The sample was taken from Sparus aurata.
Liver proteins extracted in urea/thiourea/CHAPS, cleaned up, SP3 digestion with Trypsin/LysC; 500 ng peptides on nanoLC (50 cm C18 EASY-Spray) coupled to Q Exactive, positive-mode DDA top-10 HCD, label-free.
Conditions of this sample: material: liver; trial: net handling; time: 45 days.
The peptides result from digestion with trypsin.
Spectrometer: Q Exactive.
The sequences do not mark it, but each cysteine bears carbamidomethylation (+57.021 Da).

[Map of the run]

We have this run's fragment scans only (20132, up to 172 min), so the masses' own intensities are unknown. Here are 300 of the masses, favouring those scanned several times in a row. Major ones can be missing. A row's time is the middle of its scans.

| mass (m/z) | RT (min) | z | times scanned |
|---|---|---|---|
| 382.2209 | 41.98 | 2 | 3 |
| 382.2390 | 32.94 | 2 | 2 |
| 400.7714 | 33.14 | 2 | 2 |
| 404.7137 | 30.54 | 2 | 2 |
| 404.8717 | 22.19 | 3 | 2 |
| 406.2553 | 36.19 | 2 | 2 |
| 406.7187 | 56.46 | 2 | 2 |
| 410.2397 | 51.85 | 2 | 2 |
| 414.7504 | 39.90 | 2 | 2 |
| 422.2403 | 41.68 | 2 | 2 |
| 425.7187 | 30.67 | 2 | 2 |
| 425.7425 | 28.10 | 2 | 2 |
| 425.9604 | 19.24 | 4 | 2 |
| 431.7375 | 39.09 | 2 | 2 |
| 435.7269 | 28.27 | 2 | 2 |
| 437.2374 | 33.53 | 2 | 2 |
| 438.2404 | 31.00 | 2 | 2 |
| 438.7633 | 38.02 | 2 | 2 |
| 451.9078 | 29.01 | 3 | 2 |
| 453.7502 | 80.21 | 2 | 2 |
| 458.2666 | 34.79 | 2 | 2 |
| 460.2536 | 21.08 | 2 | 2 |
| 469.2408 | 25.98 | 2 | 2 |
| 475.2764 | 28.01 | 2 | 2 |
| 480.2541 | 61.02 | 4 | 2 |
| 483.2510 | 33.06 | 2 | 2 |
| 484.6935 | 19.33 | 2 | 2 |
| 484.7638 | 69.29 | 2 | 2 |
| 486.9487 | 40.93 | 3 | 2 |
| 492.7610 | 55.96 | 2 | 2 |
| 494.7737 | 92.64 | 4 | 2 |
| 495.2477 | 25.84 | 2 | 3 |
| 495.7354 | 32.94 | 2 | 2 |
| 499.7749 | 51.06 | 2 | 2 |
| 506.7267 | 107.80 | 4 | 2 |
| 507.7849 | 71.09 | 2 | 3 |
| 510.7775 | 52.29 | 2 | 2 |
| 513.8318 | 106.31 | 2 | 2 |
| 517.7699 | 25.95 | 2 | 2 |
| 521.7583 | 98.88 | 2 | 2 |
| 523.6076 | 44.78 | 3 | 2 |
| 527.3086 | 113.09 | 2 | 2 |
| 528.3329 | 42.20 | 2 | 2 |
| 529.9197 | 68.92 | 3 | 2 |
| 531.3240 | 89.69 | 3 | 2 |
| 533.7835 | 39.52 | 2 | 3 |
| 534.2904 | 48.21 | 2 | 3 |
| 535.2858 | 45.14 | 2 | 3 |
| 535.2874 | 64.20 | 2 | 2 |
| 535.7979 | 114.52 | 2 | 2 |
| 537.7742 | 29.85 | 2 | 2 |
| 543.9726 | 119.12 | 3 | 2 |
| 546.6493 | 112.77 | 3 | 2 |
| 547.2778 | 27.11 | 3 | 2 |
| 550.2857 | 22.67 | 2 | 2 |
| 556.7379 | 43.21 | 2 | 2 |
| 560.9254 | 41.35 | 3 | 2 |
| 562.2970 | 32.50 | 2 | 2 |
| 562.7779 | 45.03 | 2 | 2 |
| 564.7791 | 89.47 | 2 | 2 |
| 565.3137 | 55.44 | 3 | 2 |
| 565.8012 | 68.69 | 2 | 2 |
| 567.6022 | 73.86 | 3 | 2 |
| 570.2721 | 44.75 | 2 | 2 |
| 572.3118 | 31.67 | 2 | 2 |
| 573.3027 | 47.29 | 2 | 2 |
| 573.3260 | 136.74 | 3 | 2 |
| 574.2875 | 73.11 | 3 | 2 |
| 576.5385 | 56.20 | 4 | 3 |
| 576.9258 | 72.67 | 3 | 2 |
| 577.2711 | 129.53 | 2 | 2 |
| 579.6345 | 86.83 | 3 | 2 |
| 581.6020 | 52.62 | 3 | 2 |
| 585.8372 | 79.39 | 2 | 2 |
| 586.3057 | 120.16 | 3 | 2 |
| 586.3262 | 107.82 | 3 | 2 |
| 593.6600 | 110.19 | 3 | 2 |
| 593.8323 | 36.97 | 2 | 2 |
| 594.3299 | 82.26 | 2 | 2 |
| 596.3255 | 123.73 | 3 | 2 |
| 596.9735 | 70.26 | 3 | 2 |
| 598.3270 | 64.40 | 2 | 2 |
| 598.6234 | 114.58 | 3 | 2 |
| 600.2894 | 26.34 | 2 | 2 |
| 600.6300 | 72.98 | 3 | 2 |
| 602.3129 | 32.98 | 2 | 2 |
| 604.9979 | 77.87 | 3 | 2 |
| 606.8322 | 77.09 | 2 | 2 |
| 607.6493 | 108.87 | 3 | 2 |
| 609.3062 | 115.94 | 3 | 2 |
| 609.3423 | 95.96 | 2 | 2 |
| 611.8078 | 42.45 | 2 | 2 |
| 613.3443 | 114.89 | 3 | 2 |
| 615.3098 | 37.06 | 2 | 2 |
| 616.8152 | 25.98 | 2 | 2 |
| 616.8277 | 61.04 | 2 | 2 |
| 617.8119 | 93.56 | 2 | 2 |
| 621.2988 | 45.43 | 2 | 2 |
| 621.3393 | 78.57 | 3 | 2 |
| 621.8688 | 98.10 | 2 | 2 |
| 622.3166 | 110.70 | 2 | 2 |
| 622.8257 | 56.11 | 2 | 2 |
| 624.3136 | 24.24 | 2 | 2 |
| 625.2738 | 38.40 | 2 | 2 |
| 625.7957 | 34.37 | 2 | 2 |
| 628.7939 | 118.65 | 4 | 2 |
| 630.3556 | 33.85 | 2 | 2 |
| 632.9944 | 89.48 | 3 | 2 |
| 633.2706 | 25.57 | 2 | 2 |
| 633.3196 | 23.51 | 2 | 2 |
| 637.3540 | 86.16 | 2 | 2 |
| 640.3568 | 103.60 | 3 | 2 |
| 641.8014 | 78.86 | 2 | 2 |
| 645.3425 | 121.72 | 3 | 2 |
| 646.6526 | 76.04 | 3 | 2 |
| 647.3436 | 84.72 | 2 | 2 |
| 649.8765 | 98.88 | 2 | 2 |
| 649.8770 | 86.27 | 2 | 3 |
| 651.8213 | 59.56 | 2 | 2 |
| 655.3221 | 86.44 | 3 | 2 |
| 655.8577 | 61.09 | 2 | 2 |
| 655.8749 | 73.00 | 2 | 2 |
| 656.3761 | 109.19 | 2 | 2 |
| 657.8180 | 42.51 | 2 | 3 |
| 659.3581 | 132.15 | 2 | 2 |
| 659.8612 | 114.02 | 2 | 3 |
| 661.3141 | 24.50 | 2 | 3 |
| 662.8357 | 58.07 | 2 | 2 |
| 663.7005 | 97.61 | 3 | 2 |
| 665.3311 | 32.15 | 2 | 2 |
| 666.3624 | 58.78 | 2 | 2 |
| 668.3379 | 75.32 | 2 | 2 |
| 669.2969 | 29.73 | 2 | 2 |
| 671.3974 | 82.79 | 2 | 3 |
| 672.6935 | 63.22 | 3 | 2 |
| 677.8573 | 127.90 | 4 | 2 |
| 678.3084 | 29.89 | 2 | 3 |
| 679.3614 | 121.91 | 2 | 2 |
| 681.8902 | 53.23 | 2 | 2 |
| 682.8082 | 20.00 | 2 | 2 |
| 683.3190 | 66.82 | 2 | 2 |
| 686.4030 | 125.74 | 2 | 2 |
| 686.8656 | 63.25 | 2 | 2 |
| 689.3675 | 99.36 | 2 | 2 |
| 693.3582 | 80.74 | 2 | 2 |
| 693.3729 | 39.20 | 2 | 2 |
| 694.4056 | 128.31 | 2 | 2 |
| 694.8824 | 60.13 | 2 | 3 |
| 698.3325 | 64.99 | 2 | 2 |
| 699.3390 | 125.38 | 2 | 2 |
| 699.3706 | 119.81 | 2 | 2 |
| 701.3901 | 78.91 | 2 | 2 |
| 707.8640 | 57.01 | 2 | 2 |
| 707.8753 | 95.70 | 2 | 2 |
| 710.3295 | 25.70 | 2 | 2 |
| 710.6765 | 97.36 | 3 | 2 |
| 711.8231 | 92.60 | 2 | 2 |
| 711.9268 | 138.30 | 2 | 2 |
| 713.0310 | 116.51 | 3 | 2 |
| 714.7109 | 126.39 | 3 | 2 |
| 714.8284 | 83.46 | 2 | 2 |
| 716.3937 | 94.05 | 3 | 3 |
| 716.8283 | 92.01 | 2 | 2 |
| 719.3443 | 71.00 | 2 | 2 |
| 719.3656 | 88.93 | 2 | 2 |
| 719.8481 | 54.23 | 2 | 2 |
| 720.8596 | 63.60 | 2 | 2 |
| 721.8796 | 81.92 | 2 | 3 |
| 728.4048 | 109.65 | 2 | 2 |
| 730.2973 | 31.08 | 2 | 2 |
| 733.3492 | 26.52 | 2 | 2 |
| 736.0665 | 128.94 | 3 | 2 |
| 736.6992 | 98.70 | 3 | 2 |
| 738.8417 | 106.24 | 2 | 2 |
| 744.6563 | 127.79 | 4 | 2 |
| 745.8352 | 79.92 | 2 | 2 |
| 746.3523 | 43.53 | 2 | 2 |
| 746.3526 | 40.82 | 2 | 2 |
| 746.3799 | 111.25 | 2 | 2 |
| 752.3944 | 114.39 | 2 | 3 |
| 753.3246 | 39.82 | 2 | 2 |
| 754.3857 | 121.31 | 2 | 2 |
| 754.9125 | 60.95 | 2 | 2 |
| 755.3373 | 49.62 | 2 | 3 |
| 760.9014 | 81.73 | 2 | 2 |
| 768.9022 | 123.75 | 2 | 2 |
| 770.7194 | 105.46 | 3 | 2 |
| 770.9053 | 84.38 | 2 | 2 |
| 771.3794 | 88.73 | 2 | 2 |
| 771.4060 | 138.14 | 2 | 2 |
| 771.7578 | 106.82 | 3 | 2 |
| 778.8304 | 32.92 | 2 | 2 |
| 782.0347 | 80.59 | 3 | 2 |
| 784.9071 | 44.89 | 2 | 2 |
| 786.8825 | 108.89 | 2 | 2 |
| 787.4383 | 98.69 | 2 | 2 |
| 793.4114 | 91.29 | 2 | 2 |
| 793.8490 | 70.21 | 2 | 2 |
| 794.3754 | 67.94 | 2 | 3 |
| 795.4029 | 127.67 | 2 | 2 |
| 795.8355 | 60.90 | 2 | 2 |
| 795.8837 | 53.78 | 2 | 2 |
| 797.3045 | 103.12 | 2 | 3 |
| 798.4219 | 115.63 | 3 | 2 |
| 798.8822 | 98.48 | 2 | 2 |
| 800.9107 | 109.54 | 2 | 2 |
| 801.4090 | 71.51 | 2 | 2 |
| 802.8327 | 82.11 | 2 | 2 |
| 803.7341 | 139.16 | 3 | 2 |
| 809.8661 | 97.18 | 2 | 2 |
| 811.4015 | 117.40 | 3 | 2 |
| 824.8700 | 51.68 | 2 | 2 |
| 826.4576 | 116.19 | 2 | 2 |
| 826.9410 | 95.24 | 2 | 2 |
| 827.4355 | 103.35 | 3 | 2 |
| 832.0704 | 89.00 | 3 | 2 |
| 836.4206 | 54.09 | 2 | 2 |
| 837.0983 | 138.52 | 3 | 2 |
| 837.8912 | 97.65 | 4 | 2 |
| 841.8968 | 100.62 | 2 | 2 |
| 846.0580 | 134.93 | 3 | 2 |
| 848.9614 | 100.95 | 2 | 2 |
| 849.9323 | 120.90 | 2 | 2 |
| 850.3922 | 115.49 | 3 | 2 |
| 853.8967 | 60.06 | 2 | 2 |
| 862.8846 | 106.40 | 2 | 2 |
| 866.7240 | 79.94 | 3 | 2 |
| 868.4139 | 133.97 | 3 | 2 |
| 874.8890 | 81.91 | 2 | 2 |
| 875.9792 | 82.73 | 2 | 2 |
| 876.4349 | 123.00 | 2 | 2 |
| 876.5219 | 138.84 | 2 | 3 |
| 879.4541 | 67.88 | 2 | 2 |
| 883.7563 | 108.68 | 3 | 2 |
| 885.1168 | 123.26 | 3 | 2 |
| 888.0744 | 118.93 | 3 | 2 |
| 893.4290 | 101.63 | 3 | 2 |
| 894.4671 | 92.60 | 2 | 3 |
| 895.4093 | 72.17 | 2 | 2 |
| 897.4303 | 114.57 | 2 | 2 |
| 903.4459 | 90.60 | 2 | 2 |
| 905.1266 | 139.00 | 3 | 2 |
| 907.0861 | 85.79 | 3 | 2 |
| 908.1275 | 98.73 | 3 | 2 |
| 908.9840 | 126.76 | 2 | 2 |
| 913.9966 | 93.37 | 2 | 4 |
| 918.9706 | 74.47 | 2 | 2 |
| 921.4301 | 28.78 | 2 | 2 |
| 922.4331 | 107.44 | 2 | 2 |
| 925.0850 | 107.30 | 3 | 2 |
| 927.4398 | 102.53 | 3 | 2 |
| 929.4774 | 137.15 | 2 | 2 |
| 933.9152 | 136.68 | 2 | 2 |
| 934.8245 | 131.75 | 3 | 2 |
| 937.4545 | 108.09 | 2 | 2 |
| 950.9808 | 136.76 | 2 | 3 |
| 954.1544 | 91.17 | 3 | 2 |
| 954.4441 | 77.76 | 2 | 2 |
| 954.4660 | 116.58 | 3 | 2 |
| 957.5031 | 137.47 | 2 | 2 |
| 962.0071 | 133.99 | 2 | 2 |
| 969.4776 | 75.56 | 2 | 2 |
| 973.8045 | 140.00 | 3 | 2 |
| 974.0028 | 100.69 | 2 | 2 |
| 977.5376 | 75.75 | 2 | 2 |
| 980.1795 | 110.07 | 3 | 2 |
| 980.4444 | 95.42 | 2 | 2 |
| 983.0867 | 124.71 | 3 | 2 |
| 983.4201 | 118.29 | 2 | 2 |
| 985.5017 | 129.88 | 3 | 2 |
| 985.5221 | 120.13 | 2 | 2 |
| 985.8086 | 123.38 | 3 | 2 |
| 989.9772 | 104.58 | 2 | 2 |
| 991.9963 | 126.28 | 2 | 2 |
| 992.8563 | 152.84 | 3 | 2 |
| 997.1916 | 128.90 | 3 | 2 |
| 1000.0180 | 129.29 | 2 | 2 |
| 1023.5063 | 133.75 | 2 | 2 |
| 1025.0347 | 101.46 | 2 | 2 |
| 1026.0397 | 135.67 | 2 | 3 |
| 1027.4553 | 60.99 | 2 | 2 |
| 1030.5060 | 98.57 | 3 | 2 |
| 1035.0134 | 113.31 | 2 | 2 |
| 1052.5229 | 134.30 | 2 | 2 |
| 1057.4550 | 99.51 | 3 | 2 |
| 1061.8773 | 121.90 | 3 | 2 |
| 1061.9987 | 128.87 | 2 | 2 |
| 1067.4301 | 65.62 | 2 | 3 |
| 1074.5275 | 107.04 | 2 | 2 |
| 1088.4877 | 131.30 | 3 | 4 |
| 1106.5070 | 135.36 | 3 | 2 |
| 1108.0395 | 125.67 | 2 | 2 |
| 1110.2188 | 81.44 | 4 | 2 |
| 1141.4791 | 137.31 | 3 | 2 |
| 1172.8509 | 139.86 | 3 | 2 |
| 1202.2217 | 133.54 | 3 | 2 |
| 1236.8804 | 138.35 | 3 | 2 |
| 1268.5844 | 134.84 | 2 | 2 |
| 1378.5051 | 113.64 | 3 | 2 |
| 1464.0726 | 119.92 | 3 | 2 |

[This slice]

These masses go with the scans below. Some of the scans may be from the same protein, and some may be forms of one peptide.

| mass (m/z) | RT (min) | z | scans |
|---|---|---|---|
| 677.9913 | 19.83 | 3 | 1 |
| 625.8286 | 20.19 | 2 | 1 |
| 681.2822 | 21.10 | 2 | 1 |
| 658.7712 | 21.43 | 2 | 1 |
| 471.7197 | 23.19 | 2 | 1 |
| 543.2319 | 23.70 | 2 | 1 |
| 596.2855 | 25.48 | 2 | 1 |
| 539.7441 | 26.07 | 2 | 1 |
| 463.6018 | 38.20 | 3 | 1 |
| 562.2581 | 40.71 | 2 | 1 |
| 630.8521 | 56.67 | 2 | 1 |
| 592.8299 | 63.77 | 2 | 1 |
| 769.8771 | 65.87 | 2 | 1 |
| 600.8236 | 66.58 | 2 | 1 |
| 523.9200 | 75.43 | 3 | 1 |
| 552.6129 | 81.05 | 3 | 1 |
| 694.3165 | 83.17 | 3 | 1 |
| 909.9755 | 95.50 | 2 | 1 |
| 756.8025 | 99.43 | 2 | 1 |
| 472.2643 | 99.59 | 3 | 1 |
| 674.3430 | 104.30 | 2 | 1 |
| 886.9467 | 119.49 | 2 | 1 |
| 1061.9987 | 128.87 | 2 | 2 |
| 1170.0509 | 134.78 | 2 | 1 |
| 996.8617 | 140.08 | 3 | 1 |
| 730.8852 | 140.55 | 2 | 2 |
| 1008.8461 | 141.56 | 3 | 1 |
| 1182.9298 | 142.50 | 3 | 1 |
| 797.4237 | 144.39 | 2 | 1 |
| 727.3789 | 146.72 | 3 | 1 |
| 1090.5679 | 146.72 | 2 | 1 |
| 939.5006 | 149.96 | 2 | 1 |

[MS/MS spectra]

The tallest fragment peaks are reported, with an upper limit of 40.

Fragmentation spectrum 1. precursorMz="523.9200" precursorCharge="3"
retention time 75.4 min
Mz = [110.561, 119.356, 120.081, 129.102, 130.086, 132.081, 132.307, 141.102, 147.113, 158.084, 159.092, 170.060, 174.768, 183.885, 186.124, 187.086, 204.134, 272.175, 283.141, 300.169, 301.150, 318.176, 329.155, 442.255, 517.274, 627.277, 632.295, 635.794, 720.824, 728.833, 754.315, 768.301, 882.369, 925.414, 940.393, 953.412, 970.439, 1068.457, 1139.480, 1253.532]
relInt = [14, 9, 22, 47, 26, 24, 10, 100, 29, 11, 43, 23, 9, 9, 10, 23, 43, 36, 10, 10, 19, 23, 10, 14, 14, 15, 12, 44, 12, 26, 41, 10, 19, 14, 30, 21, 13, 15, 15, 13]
Likeliest peptide: LWGDRYFDQANGK
Certainty: 99%
Also possible: n/a
Identified fragments:
y1: 147.113
y2: 204.134
y3: 318.176
y5: 517.274
y6: 632.295
y11^2: 635.794
y12^2: 728.833
b2: 300.169
y1-H2O: 129.102
y1-NH3: 130.086
y2-H2O: 186.124
y3-NH3: 301.150
y11-NH3^2: 627.277
a2: 272.175
int GDR: 329.155
F immonium: 120.081
W immonium: 159.092

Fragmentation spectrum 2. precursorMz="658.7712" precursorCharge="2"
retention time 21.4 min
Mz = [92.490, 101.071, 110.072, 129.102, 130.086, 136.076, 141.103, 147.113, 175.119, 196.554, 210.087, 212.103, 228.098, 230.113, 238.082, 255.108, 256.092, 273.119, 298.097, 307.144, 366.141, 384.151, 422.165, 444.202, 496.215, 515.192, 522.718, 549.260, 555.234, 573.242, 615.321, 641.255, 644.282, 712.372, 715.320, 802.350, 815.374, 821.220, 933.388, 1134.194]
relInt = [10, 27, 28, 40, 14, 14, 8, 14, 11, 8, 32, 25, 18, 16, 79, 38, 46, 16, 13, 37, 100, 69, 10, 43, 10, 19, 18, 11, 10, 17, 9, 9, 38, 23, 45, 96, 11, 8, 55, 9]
Likeliest peptide: GNTQ[-17.0265]MSAAEHCK
Certainty: 70%
Also possible: n/a
Identified fragments:
y1: 147.113
y2: 307.144
y3: 444.202
y4: 573.242
y5: 644.282
y6: 715.320
y7: 802.350
y8: 933.388
y9^2: 522.718
b3: 273.119
b4: 384.151
b5: 515.192
y1-H2O: 129.102
y1-NH3: 130.086
y4-H2O: 555.234
b3-H2O: 255.108
b3-NH3: 256.092
b4-H2O: 366.141
int SAA-H2O: 212.103
int SAA: 230.113
int HC: 298.097
H immonium: 110.072

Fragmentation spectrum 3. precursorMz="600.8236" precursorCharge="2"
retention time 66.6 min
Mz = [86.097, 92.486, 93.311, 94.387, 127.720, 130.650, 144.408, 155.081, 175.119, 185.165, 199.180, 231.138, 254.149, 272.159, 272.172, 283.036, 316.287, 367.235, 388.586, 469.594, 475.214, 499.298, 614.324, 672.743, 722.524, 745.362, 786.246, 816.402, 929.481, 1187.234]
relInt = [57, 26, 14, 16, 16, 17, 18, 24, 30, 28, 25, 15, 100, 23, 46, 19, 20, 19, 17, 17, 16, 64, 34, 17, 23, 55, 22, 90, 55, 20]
Likeliest peptide: ATVLAMDQVPR
Certainty: 99%
Also possible: n/a
Identified fragments:
y1: 175.119
y2: 272.172
y4: 499.298
y5: 614.324
y6: 745.362
y7: 816.402
b3: 272.159
b9: 929.481
b2-H2O: 155.081
b3-H2O: 254.149
b4-H2O: 367.235
L/I immonium: 86.097

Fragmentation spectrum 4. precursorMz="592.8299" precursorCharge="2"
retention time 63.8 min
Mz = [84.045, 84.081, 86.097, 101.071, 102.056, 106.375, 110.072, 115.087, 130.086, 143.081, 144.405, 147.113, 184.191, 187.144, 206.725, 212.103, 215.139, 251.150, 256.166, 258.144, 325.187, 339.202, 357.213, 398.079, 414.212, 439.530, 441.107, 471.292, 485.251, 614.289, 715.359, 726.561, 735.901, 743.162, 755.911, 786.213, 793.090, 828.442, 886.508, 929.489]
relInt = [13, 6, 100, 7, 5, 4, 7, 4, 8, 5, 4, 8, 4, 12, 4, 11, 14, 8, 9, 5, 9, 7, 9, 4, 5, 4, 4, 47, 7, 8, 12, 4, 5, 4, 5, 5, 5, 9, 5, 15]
Likeliest peptide: AAITLEDPNIK
Certainty: 99%
Also possible: n/a
Identified fragments:
y1: 147.113
y4: 471.292
y6: 715.359
y7: 828.442
y8: 929.489
b2: 143.081
b3: 256.166
b4: 357.213
y1-NH3: 130.086
b4-H2O: 339.202
a2: 115.087
int IT-CO: 187.144
int PN: 212.103
int IT: 215.139
int PNI: 325.187
E-H2O immonium: 84.045
K-NH3 immonium: 84.081
L/I immonium: 86.097
E immonium: 102.056

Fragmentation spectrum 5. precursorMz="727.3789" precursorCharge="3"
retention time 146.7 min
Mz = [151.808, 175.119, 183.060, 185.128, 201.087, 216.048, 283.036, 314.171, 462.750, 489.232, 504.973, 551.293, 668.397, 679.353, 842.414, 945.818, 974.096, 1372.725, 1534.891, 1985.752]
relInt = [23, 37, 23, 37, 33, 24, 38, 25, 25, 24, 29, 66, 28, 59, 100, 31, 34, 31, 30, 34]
Likeliest peptide: ALLELQLEAEDLYQTFQR
Certainty: 90%
Also possible: n/a
Identified fragments:
y1: 175.119
y4: 551.293
y5: 679.353
y6: 842.414
b2: 185.128
b6: 668.397
int EA: 201.087
int LEA: 314.171

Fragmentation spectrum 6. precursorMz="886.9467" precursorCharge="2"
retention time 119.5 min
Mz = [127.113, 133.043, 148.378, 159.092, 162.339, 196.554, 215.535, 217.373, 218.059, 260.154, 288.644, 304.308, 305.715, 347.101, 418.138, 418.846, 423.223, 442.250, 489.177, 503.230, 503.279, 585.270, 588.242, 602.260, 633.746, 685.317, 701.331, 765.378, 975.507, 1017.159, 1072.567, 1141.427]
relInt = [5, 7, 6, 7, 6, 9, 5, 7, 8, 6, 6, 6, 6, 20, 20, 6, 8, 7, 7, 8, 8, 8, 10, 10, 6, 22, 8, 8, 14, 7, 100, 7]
Likeliest peptide: AVCGEALPPLDFDQLK
Certainty: 90%
Also possible: n/a
Identified fragments:
y4: 503.279
y6: 765.378
y8: 975.507
y9: 1072.567
b6: 588.242
b7: 701.331
int CG: 218.059
int CGE: 347.101
int CGEA: 418.138
int PPLD: 423.223
int PPLDFD: 685.317
C(cam) immonium: 133.043

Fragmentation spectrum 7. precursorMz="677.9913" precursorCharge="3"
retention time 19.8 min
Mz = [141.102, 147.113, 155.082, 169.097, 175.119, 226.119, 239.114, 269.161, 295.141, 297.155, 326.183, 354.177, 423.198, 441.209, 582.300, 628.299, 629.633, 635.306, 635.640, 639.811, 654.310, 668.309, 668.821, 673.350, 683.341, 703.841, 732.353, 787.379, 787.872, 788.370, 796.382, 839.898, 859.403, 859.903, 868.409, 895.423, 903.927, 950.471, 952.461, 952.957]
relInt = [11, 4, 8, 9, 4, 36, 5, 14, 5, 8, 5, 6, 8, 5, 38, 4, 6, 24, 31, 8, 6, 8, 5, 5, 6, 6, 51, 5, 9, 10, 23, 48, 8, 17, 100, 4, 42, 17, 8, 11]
Likeliest peptide: AGPAGSQGQDGRP[+15.9949]GPP[+15.9949]GPSGPR
Certainty: 65%
Also possible: n/a
Identified fragments:
y1: 175.119
y7: 683.341
y10: 950.471
y12^2: 582.300
y13^2: 639.811
y14^2: 703.841
y15^2: 732.353
y16^2: 796.382
y17^2: 839.898
y18^2: 868.409
y19^2: 903.927
y20^2: 952.461
y20^3: 635.306
y21^3: 654.310
b3: 226.119
b4: 297.155
b5: 354.177
b6: 441.209
y16-H2O^2: 787.379
y16-NH3^2: 787.872
y18-H2O^2: 859.403
y18-NH3^2: 859.903
y19-NH3^2: 895.423
b6-H2O: 423.198
a4: 269.161
a5: 326.183
int PA-CO: 141.102
int GP: 155.082
int PA: 169.097
y20^3 13C: 635.640
y16-NH3^2 13C: 788.370
y20^2 13C: 952.957

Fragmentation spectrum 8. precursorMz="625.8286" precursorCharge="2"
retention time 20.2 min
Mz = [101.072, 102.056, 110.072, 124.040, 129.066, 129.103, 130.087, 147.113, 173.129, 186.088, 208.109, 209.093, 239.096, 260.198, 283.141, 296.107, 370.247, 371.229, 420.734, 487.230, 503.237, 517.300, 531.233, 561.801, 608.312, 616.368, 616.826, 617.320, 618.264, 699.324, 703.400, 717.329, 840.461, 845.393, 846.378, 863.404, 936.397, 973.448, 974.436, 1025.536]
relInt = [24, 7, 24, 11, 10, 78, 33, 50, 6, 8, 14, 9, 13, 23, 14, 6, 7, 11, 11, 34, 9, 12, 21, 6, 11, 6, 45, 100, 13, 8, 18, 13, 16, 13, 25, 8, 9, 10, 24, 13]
Likeliest peptide: QPGQHSVEQLK
Certainty: 99%
Also possible: n/a
Identified fragments:
y1: 147.113
y2: 260.198
y4: 517.300
y5: 616.368
y6: 703.400
y7: 840.461
y7^2: 420.734
y9: 1025.536
y10^2: 561.801
b3: 283.141
b8: 863.404
y1-H2O: 129.103
y1-NH3: 130.087
y3-H2O: 370.247
y3-NH3: 371.229
b2-H2O: 208.109
b2-NH3: 209.093
b5-NH3: 531.233
b6-NH3: 618.264
b7-NH3: 717.329
b8-H2O: 845.393
b8-NH3: 846.378
b9-H2O: 973.448
b9-NH3: 974.436
b9-H2O^2: 487.230
a1: 101.072
p-H2O^2: 616.826
p-NH3^2: 617.320
int GQ: 186.088
E immonium: 102.056
H immonium: 110.072

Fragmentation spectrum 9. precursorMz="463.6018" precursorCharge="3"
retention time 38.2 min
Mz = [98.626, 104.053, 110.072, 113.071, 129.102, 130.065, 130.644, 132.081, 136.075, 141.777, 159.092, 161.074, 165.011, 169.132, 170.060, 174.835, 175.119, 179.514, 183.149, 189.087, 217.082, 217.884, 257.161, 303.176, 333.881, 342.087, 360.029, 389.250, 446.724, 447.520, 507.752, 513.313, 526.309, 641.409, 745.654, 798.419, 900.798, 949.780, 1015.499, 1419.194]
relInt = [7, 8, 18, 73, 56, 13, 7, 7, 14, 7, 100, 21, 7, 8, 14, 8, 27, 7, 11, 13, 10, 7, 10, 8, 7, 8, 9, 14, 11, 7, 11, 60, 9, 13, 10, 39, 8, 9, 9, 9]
Likeliest peptide: KDDLYLKPIQR
Certainty: 90%
Also possible: n/a
Identified fragments:
y1: 175.119
y2: 303.176
y4: 513.313
y4^2: 257.161
y5: 641.409
Y immonium: 136.075

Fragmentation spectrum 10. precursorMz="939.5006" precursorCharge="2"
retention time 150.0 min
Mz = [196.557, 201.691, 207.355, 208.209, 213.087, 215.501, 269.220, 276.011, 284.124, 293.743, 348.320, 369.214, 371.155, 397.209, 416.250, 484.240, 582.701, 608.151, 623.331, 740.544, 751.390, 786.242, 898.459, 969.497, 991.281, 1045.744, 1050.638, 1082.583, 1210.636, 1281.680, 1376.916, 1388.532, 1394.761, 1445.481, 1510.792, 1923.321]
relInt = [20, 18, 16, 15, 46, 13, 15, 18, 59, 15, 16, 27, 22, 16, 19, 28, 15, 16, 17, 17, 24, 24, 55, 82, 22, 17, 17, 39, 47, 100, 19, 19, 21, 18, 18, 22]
Likeliest peptide: LSPDAIAQLAFQMGFLR
Certainty: 99%
Also possible: n/a
Identified fragments:
y5: 623.331
y6: 751.390
y7: 898.459
y8: 969.497
y9: 1082.583
y10: 1210.636
y11: 1281.680
y12: 1394.761
b5: 484.240
int PD: 213.087
int PDA: 284.124
int SPDA: 371.155
int PDAI: 397.209

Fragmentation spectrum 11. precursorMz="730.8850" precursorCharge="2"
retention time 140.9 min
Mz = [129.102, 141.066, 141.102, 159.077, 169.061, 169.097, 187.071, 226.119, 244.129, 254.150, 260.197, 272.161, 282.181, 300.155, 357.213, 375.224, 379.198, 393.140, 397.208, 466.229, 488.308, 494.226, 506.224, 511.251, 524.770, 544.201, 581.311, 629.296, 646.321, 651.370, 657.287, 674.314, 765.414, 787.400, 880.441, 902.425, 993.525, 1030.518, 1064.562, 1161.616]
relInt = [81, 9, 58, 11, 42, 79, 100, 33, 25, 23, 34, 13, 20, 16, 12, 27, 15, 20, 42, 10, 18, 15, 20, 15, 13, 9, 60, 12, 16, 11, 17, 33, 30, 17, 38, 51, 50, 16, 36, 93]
Likeliest peptide: EGIPALDNYLDKL
Certainty: 99%
Also possible: n/a
Identified fragments:
y2: 260.197
y3: 375.224
y4: 488.308
y5: 651.370
y6: 765.414
y7: 880.441
y8: 993.525
y9: 1064.562
y10: 1161.616
y10^2: 581.311
b2: 187.071
b3: 300.155
b4: 397.208
y3-H2O: 357.213
b2-H2O: 169.061
b4-H2O: 379.198
a2: 159.077
a3: 272.161
int PA-CO: 141.102
int PA: 169.097
int DK: 244.129
int IPA: 282.181
int DNY: 393.140
int LDNY: 506.224
int PALDN: 511.251
int PALDNY: 674.314

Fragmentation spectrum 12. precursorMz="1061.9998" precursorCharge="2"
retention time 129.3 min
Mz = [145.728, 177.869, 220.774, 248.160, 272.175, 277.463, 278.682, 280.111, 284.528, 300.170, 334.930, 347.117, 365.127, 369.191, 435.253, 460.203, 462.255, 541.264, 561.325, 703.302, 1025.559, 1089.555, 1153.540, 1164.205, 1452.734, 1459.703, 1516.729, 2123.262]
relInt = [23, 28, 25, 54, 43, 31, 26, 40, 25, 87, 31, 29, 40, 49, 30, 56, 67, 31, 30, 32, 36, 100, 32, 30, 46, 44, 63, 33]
Likeliest peptide: IWCFGPDGTGPNM[+15.9949]LVDVTK
Certainty: 90%
Also possible: n/a
Identified fragments:
y2: 248.160
y4: 462.255
y5: 561.325
y10: 1089.555
y14: 1459.703
y15: 1516.729
b2: 300.170
b3: 460.203
y10-CH4SO: 1025.559
y15-CH4SO: 1452.734
a2: 272.175
int WC: 347.117
int CFG: 365.127

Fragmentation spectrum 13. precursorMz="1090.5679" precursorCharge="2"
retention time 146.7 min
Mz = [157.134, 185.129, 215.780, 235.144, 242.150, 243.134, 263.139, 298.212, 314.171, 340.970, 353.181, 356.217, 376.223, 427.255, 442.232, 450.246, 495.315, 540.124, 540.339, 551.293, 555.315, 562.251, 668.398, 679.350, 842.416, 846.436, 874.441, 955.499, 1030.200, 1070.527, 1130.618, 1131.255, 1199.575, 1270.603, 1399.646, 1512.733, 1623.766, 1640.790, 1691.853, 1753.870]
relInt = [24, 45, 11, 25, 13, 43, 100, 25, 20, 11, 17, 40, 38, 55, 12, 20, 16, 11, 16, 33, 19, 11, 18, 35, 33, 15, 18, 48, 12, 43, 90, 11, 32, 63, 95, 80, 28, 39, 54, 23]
The same neutral mass as scan 5, at another charge and at about the same time. Shared peaks include that scan's b2, b6, y4, y5 and y6.
Likeliest peptide: ALLELQLEAEDLYQTFQR
Certainty: 99%
Also possible: n/a
Identified fragments:
y3: 450.246
y4: 551.293
y5: 679.350
y6: 842.416
y7: 955.499
y8: 1070.527
y9: 1199.575
y10: 1270.603
y11: 1399.646
y12: 1512.733
y13: 1640.790
y14: 1753.870
b2: 185.129
b3: 298.212
b4: 427.255
b5: 540.339
b6: 668.398
y13-NH3: 1623.766
a2: 157.134
int LQ: 242.150
int LE: 243.134
int LEA: 314.171
int LLE: 356.217
int QLEA: 442.232

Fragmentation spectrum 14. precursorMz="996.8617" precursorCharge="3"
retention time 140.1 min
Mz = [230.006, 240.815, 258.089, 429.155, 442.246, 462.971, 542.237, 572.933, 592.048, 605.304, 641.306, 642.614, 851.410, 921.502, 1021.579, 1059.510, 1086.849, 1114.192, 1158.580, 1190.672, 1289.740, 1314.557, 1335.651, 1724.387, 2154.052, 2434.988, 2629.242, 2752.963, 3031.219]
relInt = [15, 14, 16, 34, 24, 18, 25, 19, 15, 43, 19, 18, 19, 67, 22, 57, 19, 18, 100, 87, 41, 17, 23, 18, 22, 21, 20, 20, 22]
Likeliest peptide: GRYVEPIEDVPCGNIVGLVGVDQYLVK
Certainty: 60%
Also possible: n/a
Identified fragments:
y8: 921.502
y11: 1190.672
y12: 1289.740
b5: 605.304
b9: 1059.510
b10: 1158.580
int PC: 258.089
int PCGN: 429.155
int PCGNI: 542.237
int PCGNIV: 641.306

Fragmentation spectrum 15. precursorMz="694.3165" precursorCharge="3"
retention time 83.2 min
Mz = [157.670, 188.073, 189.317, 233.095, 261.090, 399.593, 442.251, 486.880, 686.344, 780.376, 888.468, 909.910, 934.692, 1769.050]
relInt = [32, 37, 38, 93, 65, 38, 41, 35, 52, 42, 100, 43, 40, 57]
Likeliest peptide: MEFNPDRYLNDNPAAGEK
Certainty: 60%
Also possible: n/a
Identified fragments:
y7: 686.344
y14^2: 780.376
b2: 261.090
a2: 233.095

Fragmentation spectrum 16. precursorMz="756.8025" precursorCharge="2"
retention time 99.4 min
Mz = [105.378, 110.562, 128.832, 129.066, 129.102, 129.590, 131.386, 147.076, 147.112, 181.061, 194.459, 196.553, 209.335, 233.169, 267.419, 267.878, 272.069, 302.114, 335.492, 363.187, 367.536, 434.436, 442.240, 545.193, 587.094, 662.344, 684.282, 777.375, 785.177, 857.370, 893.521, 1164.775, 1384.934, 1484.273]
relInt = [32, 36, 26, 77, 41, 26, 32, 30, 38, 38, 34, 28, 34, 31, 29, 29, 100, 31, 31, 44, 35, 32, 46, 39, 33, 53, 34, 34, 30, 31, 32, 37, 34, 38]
Likeliest peptide: ECEDAMDWITDK
Certainty: 90%
Also possible: n/a
Identified fragments:
y1: 147.112
y3: 363.187
y5: 662.344
y6: 777.375
y1-H2O: 129.102
b2-H2O: 272.069

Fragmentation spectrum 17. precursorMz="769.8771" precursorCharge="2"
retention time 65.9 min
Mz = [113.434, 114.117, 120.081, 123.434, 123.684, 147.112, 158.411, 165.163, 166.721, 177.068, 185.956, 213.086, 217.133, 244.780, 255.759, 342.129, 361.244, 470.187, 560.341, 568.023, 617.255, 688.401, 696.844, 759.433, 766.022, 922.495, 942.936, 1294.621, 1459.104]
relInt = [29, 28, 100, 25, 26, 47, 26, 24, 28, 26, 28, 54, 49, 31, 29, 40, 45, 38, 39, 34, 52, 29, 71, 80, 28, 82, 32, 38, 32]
Likeliest peptide: FPDEQYAQAGATIK
Certainty: 99%
Also possible: n/a
Identified fragments:
y1: 147.112
y3: 361.244
y6: 560.341
y7: 688.401
y8: 759.433
y9: 922.495
y12: 1294.621
b5: 617.255
a2: 217.133
int PD: 213.086
int PDE: 342.129
int PDEQ: 470.187
F immonium: 120.081

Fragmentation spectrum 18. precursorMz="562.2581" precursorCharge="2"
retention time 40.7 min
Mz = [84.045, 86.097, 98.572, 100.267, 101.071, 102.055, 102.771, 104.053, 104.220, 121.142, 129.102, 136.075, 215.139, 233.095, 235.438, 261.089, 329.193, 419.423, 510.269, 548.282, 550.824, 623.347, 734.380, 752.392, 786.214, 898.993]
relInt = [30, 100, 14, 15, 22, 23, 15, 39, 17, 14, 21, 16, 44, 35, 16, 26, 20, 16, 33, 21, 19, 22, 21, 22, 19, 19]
Likeliest peptide: MEEVSSQWK
Certainty: 90%
Also possible: n/a
Identified fragments:
y4: 548.282
y6: 734.380
b2: 261.089
y1-H2O: 129.102
a2: 233.095
E-H2O immonium: 84.045
Q immonium: 101.071
E immonium: 102.055
M immonium: 104.053

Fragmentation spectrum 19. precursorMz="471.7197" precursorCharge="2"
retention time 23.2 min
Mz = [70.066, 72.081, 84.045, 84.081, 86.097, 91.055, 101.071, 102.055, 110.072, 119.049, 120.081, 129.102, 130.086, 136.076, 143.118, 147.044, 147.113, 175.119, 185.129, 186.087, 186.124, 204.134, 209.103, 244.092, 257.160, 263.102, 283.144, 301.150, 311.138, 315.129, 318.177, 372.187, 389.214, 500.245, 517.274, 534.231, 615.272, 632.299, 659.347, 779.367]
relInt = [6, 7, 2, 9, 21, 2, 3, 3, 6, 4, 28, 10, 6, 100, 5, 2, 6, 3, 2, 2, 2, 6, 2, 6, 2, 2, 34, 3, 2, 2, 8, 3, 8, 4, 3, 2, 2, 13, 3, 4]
Compared with scan 1, this peptide measures about 627.31 Da lighter. The peaks in common include that scan's y1, y2, y3, y5 and y6.
Likeliest peptide: YFDQANGK
Certainty: 99%
Also possible: n/a
Identified fragments:
y1: 147.113
y2: 204.134
y3: 318.177
y4: 389.214
y5: 517.274
y6: 632.299
y7: 779.367
b2: 311.138
y1-H2O: 129.102
y1-NH3: 130.086
y2-H2O: 186.124
y3-NH3: 301.150
y4-NH3: 372.187
y5-NH3: 500.245
y6-NH3: 615.272
a2: 283.144
int AN: 186.087
int DQ: 244.092
int FD: 263.102
int DQA: 315.129
Q-NH3 immonium: 84.045
K-NH3 immonium: 84.081
Q immonium: 101.071
F immonium: 120.081
Y immonium: 136.076

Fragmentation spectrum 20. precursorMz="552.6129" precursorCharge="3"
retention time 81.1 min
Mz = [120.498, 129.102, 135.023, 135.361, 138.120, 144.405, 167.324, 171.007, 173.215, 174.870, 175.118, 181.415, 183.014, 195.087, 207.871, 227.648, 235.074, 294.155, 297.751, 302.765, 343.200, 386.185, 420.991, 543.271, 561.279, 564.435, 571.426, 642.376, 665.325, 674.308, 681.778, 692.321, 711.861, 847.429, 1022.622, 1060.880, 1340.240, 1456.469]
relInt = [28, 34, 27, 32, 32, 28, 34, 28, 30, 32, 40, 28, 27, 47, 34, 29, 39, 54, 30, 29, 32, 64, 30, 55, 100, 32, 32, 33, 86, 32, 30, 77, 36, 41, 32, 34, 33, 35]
Likeliest peptide: GHVIEEISVMGTPMR
Certainty: 90%
Also possible: n/a
Identified fragments:
y1: 175.118
y5: 561.279
y6: 692.321
b2: 195.087
b3: 294.155
b6: 665.325
y3-NH3: 386.185
y5-H2O: 543.271
y6-H2O: 674.308
b8-H2O: 847.429

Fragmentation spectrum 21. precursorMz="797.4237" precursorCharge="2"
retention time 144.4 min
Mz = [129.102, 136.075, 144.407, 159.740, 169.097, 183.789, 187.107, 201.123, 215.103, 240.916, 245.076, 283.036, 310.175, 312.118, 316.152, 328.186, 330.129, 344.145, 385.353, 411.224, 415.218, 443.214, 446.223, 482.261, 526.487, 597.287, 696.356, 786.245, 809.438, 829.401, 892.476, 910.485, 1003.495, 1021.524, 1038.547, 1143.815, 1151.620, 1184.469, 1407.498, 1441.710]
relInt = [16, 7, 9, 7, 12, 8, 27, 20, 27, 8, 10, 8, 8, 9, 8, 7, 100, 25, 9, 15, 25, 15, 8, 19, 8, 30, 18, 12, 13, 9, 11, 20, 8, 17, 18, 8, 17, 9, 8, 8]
Likeliest peptide: VDDILQTLVDATYK
Certainty: 99%
Also possible: n/a
Identified fragments:
y2: 310.175
y3: 411.224
y4: 482.261
y5: 597.287
y6: 696.356
y7: 809.438
y8: 910.485
y9: 1038.547
y10: 1151.620
b2: 215.103
b3: 330.129
b4: 443.214
y1-H2O: 129.102
y8-H2O: 892.476
y9-NH3: 1021.524
b3-H2O: 312.118
a2: 187.107
a4: 415.218
int LVD: 328.186
int DDI: 344.145
Y immonium: 136.075

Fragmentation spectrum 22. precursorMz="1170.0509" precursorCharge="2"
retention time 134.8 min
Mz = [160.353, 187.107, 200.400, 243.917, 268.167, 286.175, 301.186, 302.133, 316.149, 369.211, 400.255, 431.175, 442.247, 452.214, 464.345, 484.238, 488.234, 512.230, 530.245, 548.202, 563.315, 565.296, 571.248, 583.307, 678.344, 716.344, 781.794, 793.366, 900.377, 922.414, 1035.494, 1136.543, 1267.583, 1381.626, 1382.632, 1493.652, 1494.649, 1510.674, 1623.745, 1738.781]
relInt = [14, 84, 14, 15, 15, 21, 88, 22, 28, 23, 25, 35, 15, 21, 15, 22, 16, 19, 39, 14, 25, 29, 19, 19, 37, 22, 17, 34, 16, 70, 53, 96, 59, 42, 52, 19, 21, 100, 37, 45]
Likeliest peptide: SVVDSLDIENMTIEDDYVGPK
Certainty: 99%
Also possible: n/a
Identified fragments:
y3: 301.186
y4: 400.255
y5: 563.315
y6: 678.344
y7: 793.366
y8: 922.414
y9: 1035.494
y10: 1136.543
y11: 1267.583
y12: 1381.626
y13: 1510.674
y14: 1623.745
y15: 1738.781
b2: 187.107
b3: 286.175
b5: 488.234
b7: 716.344
y13-NH3: 1493.652
b3-H2O: 268.167
b6-H2O: 583.307
int VDS: 302.133
int DSL: 316.149
int DSLD: 431.175
y12 13C: 1382.632
y13-NH3 13C: 1494.649

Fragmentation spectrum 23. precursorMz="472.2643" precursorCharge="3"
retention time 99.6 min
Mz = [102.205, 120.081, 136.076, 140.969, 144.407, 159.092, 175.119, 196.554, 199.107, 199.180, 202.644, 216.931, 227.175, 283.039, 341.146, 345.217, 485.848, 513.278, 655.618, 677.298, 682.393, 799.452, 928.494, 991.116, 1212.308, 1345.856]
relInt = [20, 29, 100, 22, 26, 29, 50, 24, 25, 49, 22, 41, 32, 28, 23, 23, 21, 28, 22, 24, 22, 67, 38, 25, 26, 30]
Likeliest peptide: LLYPENFHLLR
Certainty: 75%
Also possible: n/a
Identified fragments:
y1: 175.119
y6: 799.452
y7: 928.494
y8^2: 513.278
b2: 227.175
a2: 199.180
int PEN: 341.146
F immonium: 120.081
Y immonium: 136.076

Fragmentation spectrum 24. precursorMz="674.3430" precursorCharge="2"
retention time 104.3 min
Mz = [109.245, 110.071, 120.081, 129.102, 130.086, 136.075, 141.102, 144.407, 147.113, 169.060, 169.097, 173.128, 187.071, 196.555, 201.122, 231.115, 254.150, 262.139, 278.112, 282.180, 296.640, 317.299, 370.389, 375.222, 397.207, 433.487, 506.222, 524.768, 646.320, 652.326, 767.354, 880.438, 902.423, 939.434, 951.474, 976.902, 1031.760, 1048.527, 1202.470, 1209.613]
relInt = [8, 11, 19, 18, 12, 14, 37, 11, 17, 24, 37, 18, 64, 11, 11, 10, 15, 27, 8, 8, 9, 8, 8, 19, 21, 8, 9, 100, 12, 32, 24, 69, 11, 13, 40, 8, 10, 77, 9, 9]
Compared with scan 11, this peptide measures about 113.08 Da lighter. Shared peaks include that scan's b2 and b4. Shifted by that mass: that scan's y2 to 147.113 (y1 here), y3 to 262.139 (y2 here), y4 to 375.222 (y3 here), y6 to 652.326 (y5 here), y7 to 767.354 (y6 here).
Likeliest peptide: EGIPALDNYLDK
Certainty: 99%
Also possible: n/a
Identified fragments:
y1: 147.113
y2: 262.139
y3: 375.222
y5: 652.326
y6: 767.354
y7: 880.438
y8: 951.474
y9: 1048.527
y9^2: 524.768
b2: 187.071
b4: 397.207
y1-H2O: 129.102
y1-NH3: 130.086
b2-H2O: 169.060
int PA-CO: 141.102
int PA: 169.097
int NY: 278.112
int IPA: 282.180
int LDNY: 506.222
Y immonium: 136.075

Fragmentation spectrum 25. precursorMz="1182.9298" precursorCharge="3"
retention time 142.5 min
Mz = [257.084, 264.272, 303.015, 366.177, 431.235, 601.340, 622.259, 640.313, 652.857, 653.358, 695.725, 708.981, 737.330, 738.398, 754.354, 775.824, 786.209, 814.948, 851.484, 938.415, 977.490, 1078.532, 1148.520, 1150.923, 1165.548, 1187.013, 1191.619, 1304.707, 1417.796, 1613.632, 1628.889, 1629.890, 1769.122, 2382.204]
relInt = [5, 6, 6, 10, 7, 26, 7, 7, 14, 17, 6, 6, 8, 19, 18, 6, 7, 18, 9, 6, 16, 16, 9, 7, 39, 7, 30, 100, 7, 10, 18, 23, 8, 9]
Likeliest peptide: MGPGPNGPMVNIPPSLMNNPNIPNEIIHGLQAGR
Certainty: 90%
Also possible: n/a
Identified fragments:
y4: 431.235
y6: 601.340
y7: 738.398
y8: 851.484
y12: 1304.707
y12^2: 652.857
y13: 1417.796
y15: 1628.889
y15^2: 814.948
y22^2: 1191.619
b10: 938.415
b12: 1165.548
b12-NH3: 1148.520
int PGPN: 366.177
int PPSLMN: 640.313
y12^2 13C: 653.358
y15 13C: 1629.890

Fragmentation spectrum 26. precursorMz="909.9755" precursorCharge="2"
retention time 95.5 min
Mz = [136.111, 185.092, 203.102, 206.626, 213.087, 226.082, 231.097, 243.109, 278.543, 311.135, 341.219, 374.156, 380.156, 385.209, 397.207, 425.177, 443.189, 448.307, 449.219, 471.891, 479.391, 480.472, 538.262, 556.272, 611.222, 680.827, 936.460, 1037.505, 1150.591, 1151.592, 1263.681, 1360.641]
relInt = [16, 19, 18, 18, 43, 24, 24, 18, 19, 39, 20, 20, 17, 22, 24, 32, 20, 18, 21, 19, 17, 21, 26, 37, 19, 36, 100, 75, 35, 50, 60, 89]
Likeliest peptide: EAQNIIITPGYGLCAAK
Certainty: 90%
Also possible: n/a
Identified fragments:
y4: 449.219
y9: 936.460
y10: 1037.505
y11: 1150.591
y12: 1263.681
b4: 443.189
b5: 556.272
b3-H2O: 311.135
b4-H2O: 425.177
b5-H2O: 538.262
int QN: 243.109
int NII: 341.219

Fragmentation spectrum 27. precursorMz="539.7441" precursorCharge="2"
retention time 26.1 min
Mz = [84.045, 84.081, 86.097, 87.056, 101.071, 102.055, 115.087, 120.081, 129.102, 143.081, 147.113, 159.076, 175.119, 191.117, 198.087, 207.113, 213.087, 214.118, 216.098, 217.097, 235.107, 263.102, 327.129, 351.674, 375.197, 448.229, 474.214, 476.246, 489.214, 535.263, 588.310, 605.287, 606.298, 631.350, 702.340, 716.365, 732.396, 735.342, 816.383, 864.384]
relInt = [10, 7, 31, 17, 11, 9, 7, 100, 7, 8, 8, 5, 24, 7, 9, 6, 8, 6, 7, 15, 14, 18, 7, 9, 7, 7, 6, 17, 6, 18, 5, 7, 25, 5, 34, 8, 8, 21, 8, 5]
Likeliest peptide: FDNPETAER
Certainty: 99%
Also possible: n/a
Identified fragments:
y1: 175.119
y3: 375.197
y4: 476.246
y5: 605.287
y6: 702.340
y6^2: 351.674
y7: 816.383
b2: 263.102
a2: 235.107
int DNP: 327.129
E-H2O immonium: 84.045
N immonium: 87.056
E immonium: 102.055
F immonium: 120.081

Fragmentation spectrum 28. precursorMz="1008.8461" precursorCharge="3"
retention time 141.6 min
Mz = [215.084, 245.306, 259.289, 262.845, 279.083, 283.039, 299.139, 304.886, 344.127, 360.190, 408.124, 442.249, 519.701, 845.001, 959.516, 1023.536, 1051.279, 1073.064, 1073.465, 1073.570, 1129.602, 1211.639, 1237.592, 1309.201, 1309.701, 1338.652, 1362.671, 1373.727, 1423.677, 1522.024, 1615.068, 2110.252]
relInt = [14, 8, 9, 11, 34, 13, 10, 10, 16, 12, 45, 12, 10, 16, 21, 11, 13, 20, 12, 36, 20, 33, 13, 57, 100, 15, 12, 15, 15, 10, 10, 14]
Likeliest peptide: MM[+15.9949]EPVYLVEVQCPASAVGGIYGVLNRR
Certainty: 30%
Also possible: M[+15.9949]MEPVYLVEVQCPASAVGGIYGVLNRR (25%)
Identified fragments (first sequence):
y19^2: 1023.536
y20^2: 1073.064
y21^2: 1129.602
y24^2: 1309.201
y25^2: 1373.727
b2: 279.083
b3: 408.124
b2-CH4SO: 215.084
b3-CH4SO: 344.127
int PVY: 360.190
y20^2 13C: 1073.570
y24^2 13C: 1309.701

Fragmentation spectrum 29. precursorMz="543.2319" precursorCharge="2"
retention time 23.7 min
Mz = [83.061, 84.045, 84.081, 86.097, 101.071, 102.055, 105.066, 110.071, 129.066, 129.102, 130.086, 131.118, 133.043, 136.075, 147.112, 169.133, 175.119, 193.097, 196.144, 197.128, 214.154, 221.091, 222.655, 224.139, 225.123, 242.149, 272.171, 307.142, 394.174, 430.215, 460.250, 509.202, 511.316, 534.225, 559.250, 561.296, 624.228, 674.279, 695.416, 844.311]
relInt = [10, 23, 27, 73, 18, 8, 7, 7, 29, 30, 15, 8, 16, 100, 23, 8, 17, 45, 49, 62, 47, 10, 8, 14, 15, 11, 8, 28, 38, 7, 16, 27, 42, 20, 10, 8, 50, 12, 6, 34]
Likeliest peptide: QIGYDDSCK
Certainty: 99%
Also possible: n/a
Identified fragments:
y1: 147.112
y2: 307.142
y3: 394.174
y4: 509.202
y5: 624.228
y7: 844.311
b2: 242.149
y1-H2O: 129.102
y1-NH3: 130.086
b2-H2O: 224.139
b2-NH3: 225.123
b5-H2O: 559.250
b6-H2O: 674.279
a1: 101.071
a2: 214.154
p-H2O^2: 534.225
int GY-CO: 193.097
int GY: 221.091
Q-NH3 immonium: 84.045
K-NH3 immonium: 84.081
L/I immonium: 86.097
C(cam) immonium: 133.043
Y immonium: 136.075

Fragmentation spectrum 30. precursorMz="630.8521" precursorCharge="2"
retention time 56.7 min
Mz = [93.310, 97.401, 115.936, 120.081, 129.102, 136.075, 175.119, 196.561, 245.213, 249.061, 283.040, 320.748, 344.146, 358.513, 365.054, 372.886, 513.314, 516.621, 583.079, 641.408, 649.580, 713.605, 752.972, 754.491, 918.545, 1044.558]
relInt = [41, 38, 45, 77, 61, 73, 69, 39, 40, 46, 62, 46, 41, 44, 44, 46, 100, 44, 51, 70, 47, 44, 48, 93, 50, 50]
Against scan 9, the neutral mass is about 128.09 Da lighter. The peaks in common include that scan's y1, y4 and y5.
Likeliest peptide: DDLYLKPIQR
Certainty: 99%
Also possible: n/a
Identified fragments:
y1: 175.119
y4: 513.314
y5: 641.408
y6: 754.491
b3: 344.146
Y immonium: 136.075

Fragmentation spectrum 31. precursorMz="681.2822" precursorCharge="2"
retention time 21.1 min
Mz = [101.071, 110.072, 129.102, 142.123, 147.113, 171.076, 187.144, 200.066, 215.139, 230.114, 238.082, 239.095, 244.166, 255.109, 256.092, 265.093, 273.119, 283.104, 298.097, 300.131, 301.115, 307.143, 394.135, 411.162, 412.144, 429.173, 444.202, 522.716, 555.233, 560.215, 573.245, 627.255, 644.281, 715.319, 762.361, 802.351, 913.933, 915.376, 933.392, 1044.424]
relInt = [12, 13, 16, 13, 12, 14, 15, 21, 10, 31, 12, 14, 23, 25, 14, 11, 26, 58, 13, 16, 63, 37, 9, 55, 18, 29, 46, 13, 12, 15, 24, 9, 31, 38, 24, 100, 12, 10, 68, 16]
Likeliest peptide: [+27.9949]-GNTQMSAAEHCK
Certainty: 90%
Also possible: n/a
Identified fragments:
y1: 147.113
y2: 307.143
y3: 444.202
y4: 573.245
y5: 644.281
y6: 715.319
y7: 802.351
y8: 933.392
b2: 200.066
b3: 301.115
b4: 429.173
b5: 560.215
y1-H2O: 129.102
y4-H2O: 555.233
y5-NH3: 627.255
y8-H2O: 915.376
y9-NH3: 1044.424
y9-NH3^2: 522.716
b3-H2O: 283.104
b4-H2O: 411.162
b4-NH3: 412.144
a3: 273.119
int TQ: 230.114
int HC: 298.097
Q immonium: 101.071
H immonium: 110.072

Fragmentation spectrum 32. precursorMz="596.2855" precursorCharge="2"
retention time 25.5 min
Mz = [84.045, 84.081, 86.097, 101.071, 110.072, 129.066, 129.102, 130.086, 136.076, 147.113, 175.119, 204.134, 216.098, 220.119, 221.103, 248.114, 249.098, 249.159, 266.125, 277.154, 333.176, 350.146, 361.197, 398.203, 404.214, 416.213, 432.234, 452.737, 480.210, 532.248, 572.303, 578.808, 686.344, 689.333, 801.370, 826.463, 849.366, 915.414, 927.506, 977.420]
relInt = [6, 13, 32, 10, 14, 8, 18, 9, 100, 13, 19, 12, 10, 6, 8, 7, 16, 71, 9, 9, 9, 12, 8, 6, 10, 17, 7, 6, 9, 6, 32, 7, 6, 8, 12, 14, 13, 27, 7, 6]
Likeliest peptide: YLNDNPAAGEK
Certainty: 99%
Also possible: n/a
Identified fragments:
y1: 147.113
y3: 333.176
y4: 404.214
y6: 572.303
y7: 686.344
y8: 801.370
y9: 915.414
b2: 277.154
y1-H2O: 129.102
y1-NH3: 130.086
a2: 249.159
int AG-CO: 101.071
int AG: 129.066
E-H2O immonium: 84.045
K-NH3 immonium: 84.081
L/I immonium: 86.097
Y immonium: 136.076
Likely also present: TNQCEQAWR (2+), giving y1 175.119, b2 216.098, y2 361.197, y3 432.234, y5 689.333, y6 849.366, y7 977.420

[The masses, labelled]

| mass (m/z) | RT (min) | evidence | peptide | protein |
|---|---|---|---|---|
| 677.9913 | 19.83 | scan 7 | AGPAGSQGQDGRP[+15.9949]GPP[+15.9949]GPSGPR (uncertain) | COL1A1, if the peptide is right |
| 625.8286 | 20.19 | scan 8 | QPGQHSVEQLK | CPT2 |
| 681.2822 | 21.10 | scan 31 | [+27.9949]-GNTQMSAAEHCK | EEF2 |
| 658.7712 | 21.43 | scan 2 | GNTQ[-17.0265]MSAAEHCK (uncertain) | EEF2, if the peptide is right |
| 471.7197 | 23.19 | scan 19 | YFDQANGK | EEF2 |
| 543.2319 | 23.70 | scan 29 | QIGYDDSCK | MAT2A |
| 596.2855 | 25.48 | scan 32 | YLNDNPAAGEK | CYP51A1 |
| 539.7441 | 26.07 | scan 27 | FDNPETAER | HNRNPM |
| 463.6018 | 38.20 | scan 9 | KDDLYLKPIQR | EEF2 |
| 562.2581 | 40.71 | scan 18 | MEEVSSQWK | SPTAN1 |
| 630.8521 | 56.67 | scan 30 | DDLYLKPIQR | EEF2 |
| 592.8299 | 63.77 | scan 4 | AAITLEDPNIK | CYB5R3 |
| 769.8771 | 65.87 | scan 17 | FPDEQYAQAGATIK | NNT |
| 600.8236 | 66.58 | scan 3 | ATVLAMDQVPR | NNT |
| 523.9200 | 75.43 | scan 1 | LWGDRYFDQANGK | EEF2 |
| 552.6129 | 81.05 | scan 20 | GHVIEEISVMGTPMR | EEF2 |
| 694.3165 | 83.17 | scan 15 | MEFNPDRYLNDNPAAGEK (uncertain) | CYP51A1, if the peptide is right |
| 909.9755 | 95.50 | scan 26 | EAQNIIITPGYGLCAAK | NNT |
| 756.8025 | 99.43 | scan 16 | ECEDAMDWITDK | SPTAN1 |
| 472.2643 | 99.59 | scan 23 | LLYPENFHLLR (uncertain) | PPP5C, if the peptide is right |
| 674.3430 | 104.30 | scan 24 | EGIPALDNYLDK | EEF2 |
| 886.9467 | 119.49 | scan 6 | AVCGEALPPLDFDQLK | CYP51A1 |
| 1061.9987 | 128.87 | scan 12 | IWCFGPDGTGPNM[+15.9949]LVDVTK | EEF2 |
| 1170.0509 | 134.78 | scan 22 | SVVDSLDIENMTIEDDYVGPK | PPP5C |
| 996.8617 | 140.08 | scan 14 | GRYVEPIEDVPCGNIVGLVGVDQYLVK (uncertain) | EEF2, if the peptide is right |
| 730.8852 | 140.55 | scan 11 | EGIPALDNYLDKL | EEF2 |
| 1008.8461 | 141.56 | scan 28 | MM[+15.9949]EPVYLVEVQCPASAVGGIYGVLNRR (only a guess) | EEF2, if the peptide is right |
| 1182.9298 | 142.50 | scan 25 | MGPGPNGPMVNIPPSLMNNPNIPNEIIHGLQAGR | HNRNPM |
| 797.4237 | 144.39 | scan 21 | VDDILQTLVDATYK | CYP51A1 |
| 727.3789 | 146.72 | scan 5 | ALLELQLEAEDLYQTFQR | EEF2 |
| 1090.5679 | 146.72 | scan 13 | ALLELQLEAEDLYQTFQR | EEF2 |
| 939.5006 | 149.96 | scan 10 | LSPDAIAQLAFQMGFLR | CPT2 |

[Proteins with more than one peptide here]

- Scans 1, 5, 9, 11, 12, 13, 19, 20, 24, 30 and 31: 10 peptides of Elongation factor 2 (EEF2, A0A671UK57). These scans cover residues 165-182, 242-253, 262-274, 441-451, 651-669, 770-784 and 848-860 of its 860 residues. Scans 2, 14 and 28 may belong here too.
- Scans 3, 17 and 26: 3 peptides of NAD(P) transhydrogenase, mitochondrial (NNT, A0A671Y162). These scans cover residues 102-115, 173-183 and 924-940 of its 1087 residues.
- Scans 6, 21 and 32: 3 peptides of Lanosterol 14-alpha demethylase (CYP51A1, A0A671VX77). These scans cover residues 275-288, 340-355 and 423-433 of its 500 residues. Scan 15 may belong here too.
- Scans 8 and 10: 2 peptides of Carnitine O-palmitoyltransferase 2, mitochondrial (CPT2, A0A671UYL3). These scans cover residues 471-487 and 529-539 of its 667 residues.
- Scans 16 and 18: 2 peptides of Spectrin alpha chain, non-erythrocytic 1 (SPTAN1, A0A671Y1K4). These scans cover residues 180-191 and 676-684 of its 2502 residues.
- Scans 25 and 27: 2 peptides of Heterogeneous nuclear ribonucleoprotein M (HNRNPM, A0A671YYM3). These scans cover residues 186-219 and 671-679 of its 702 residues.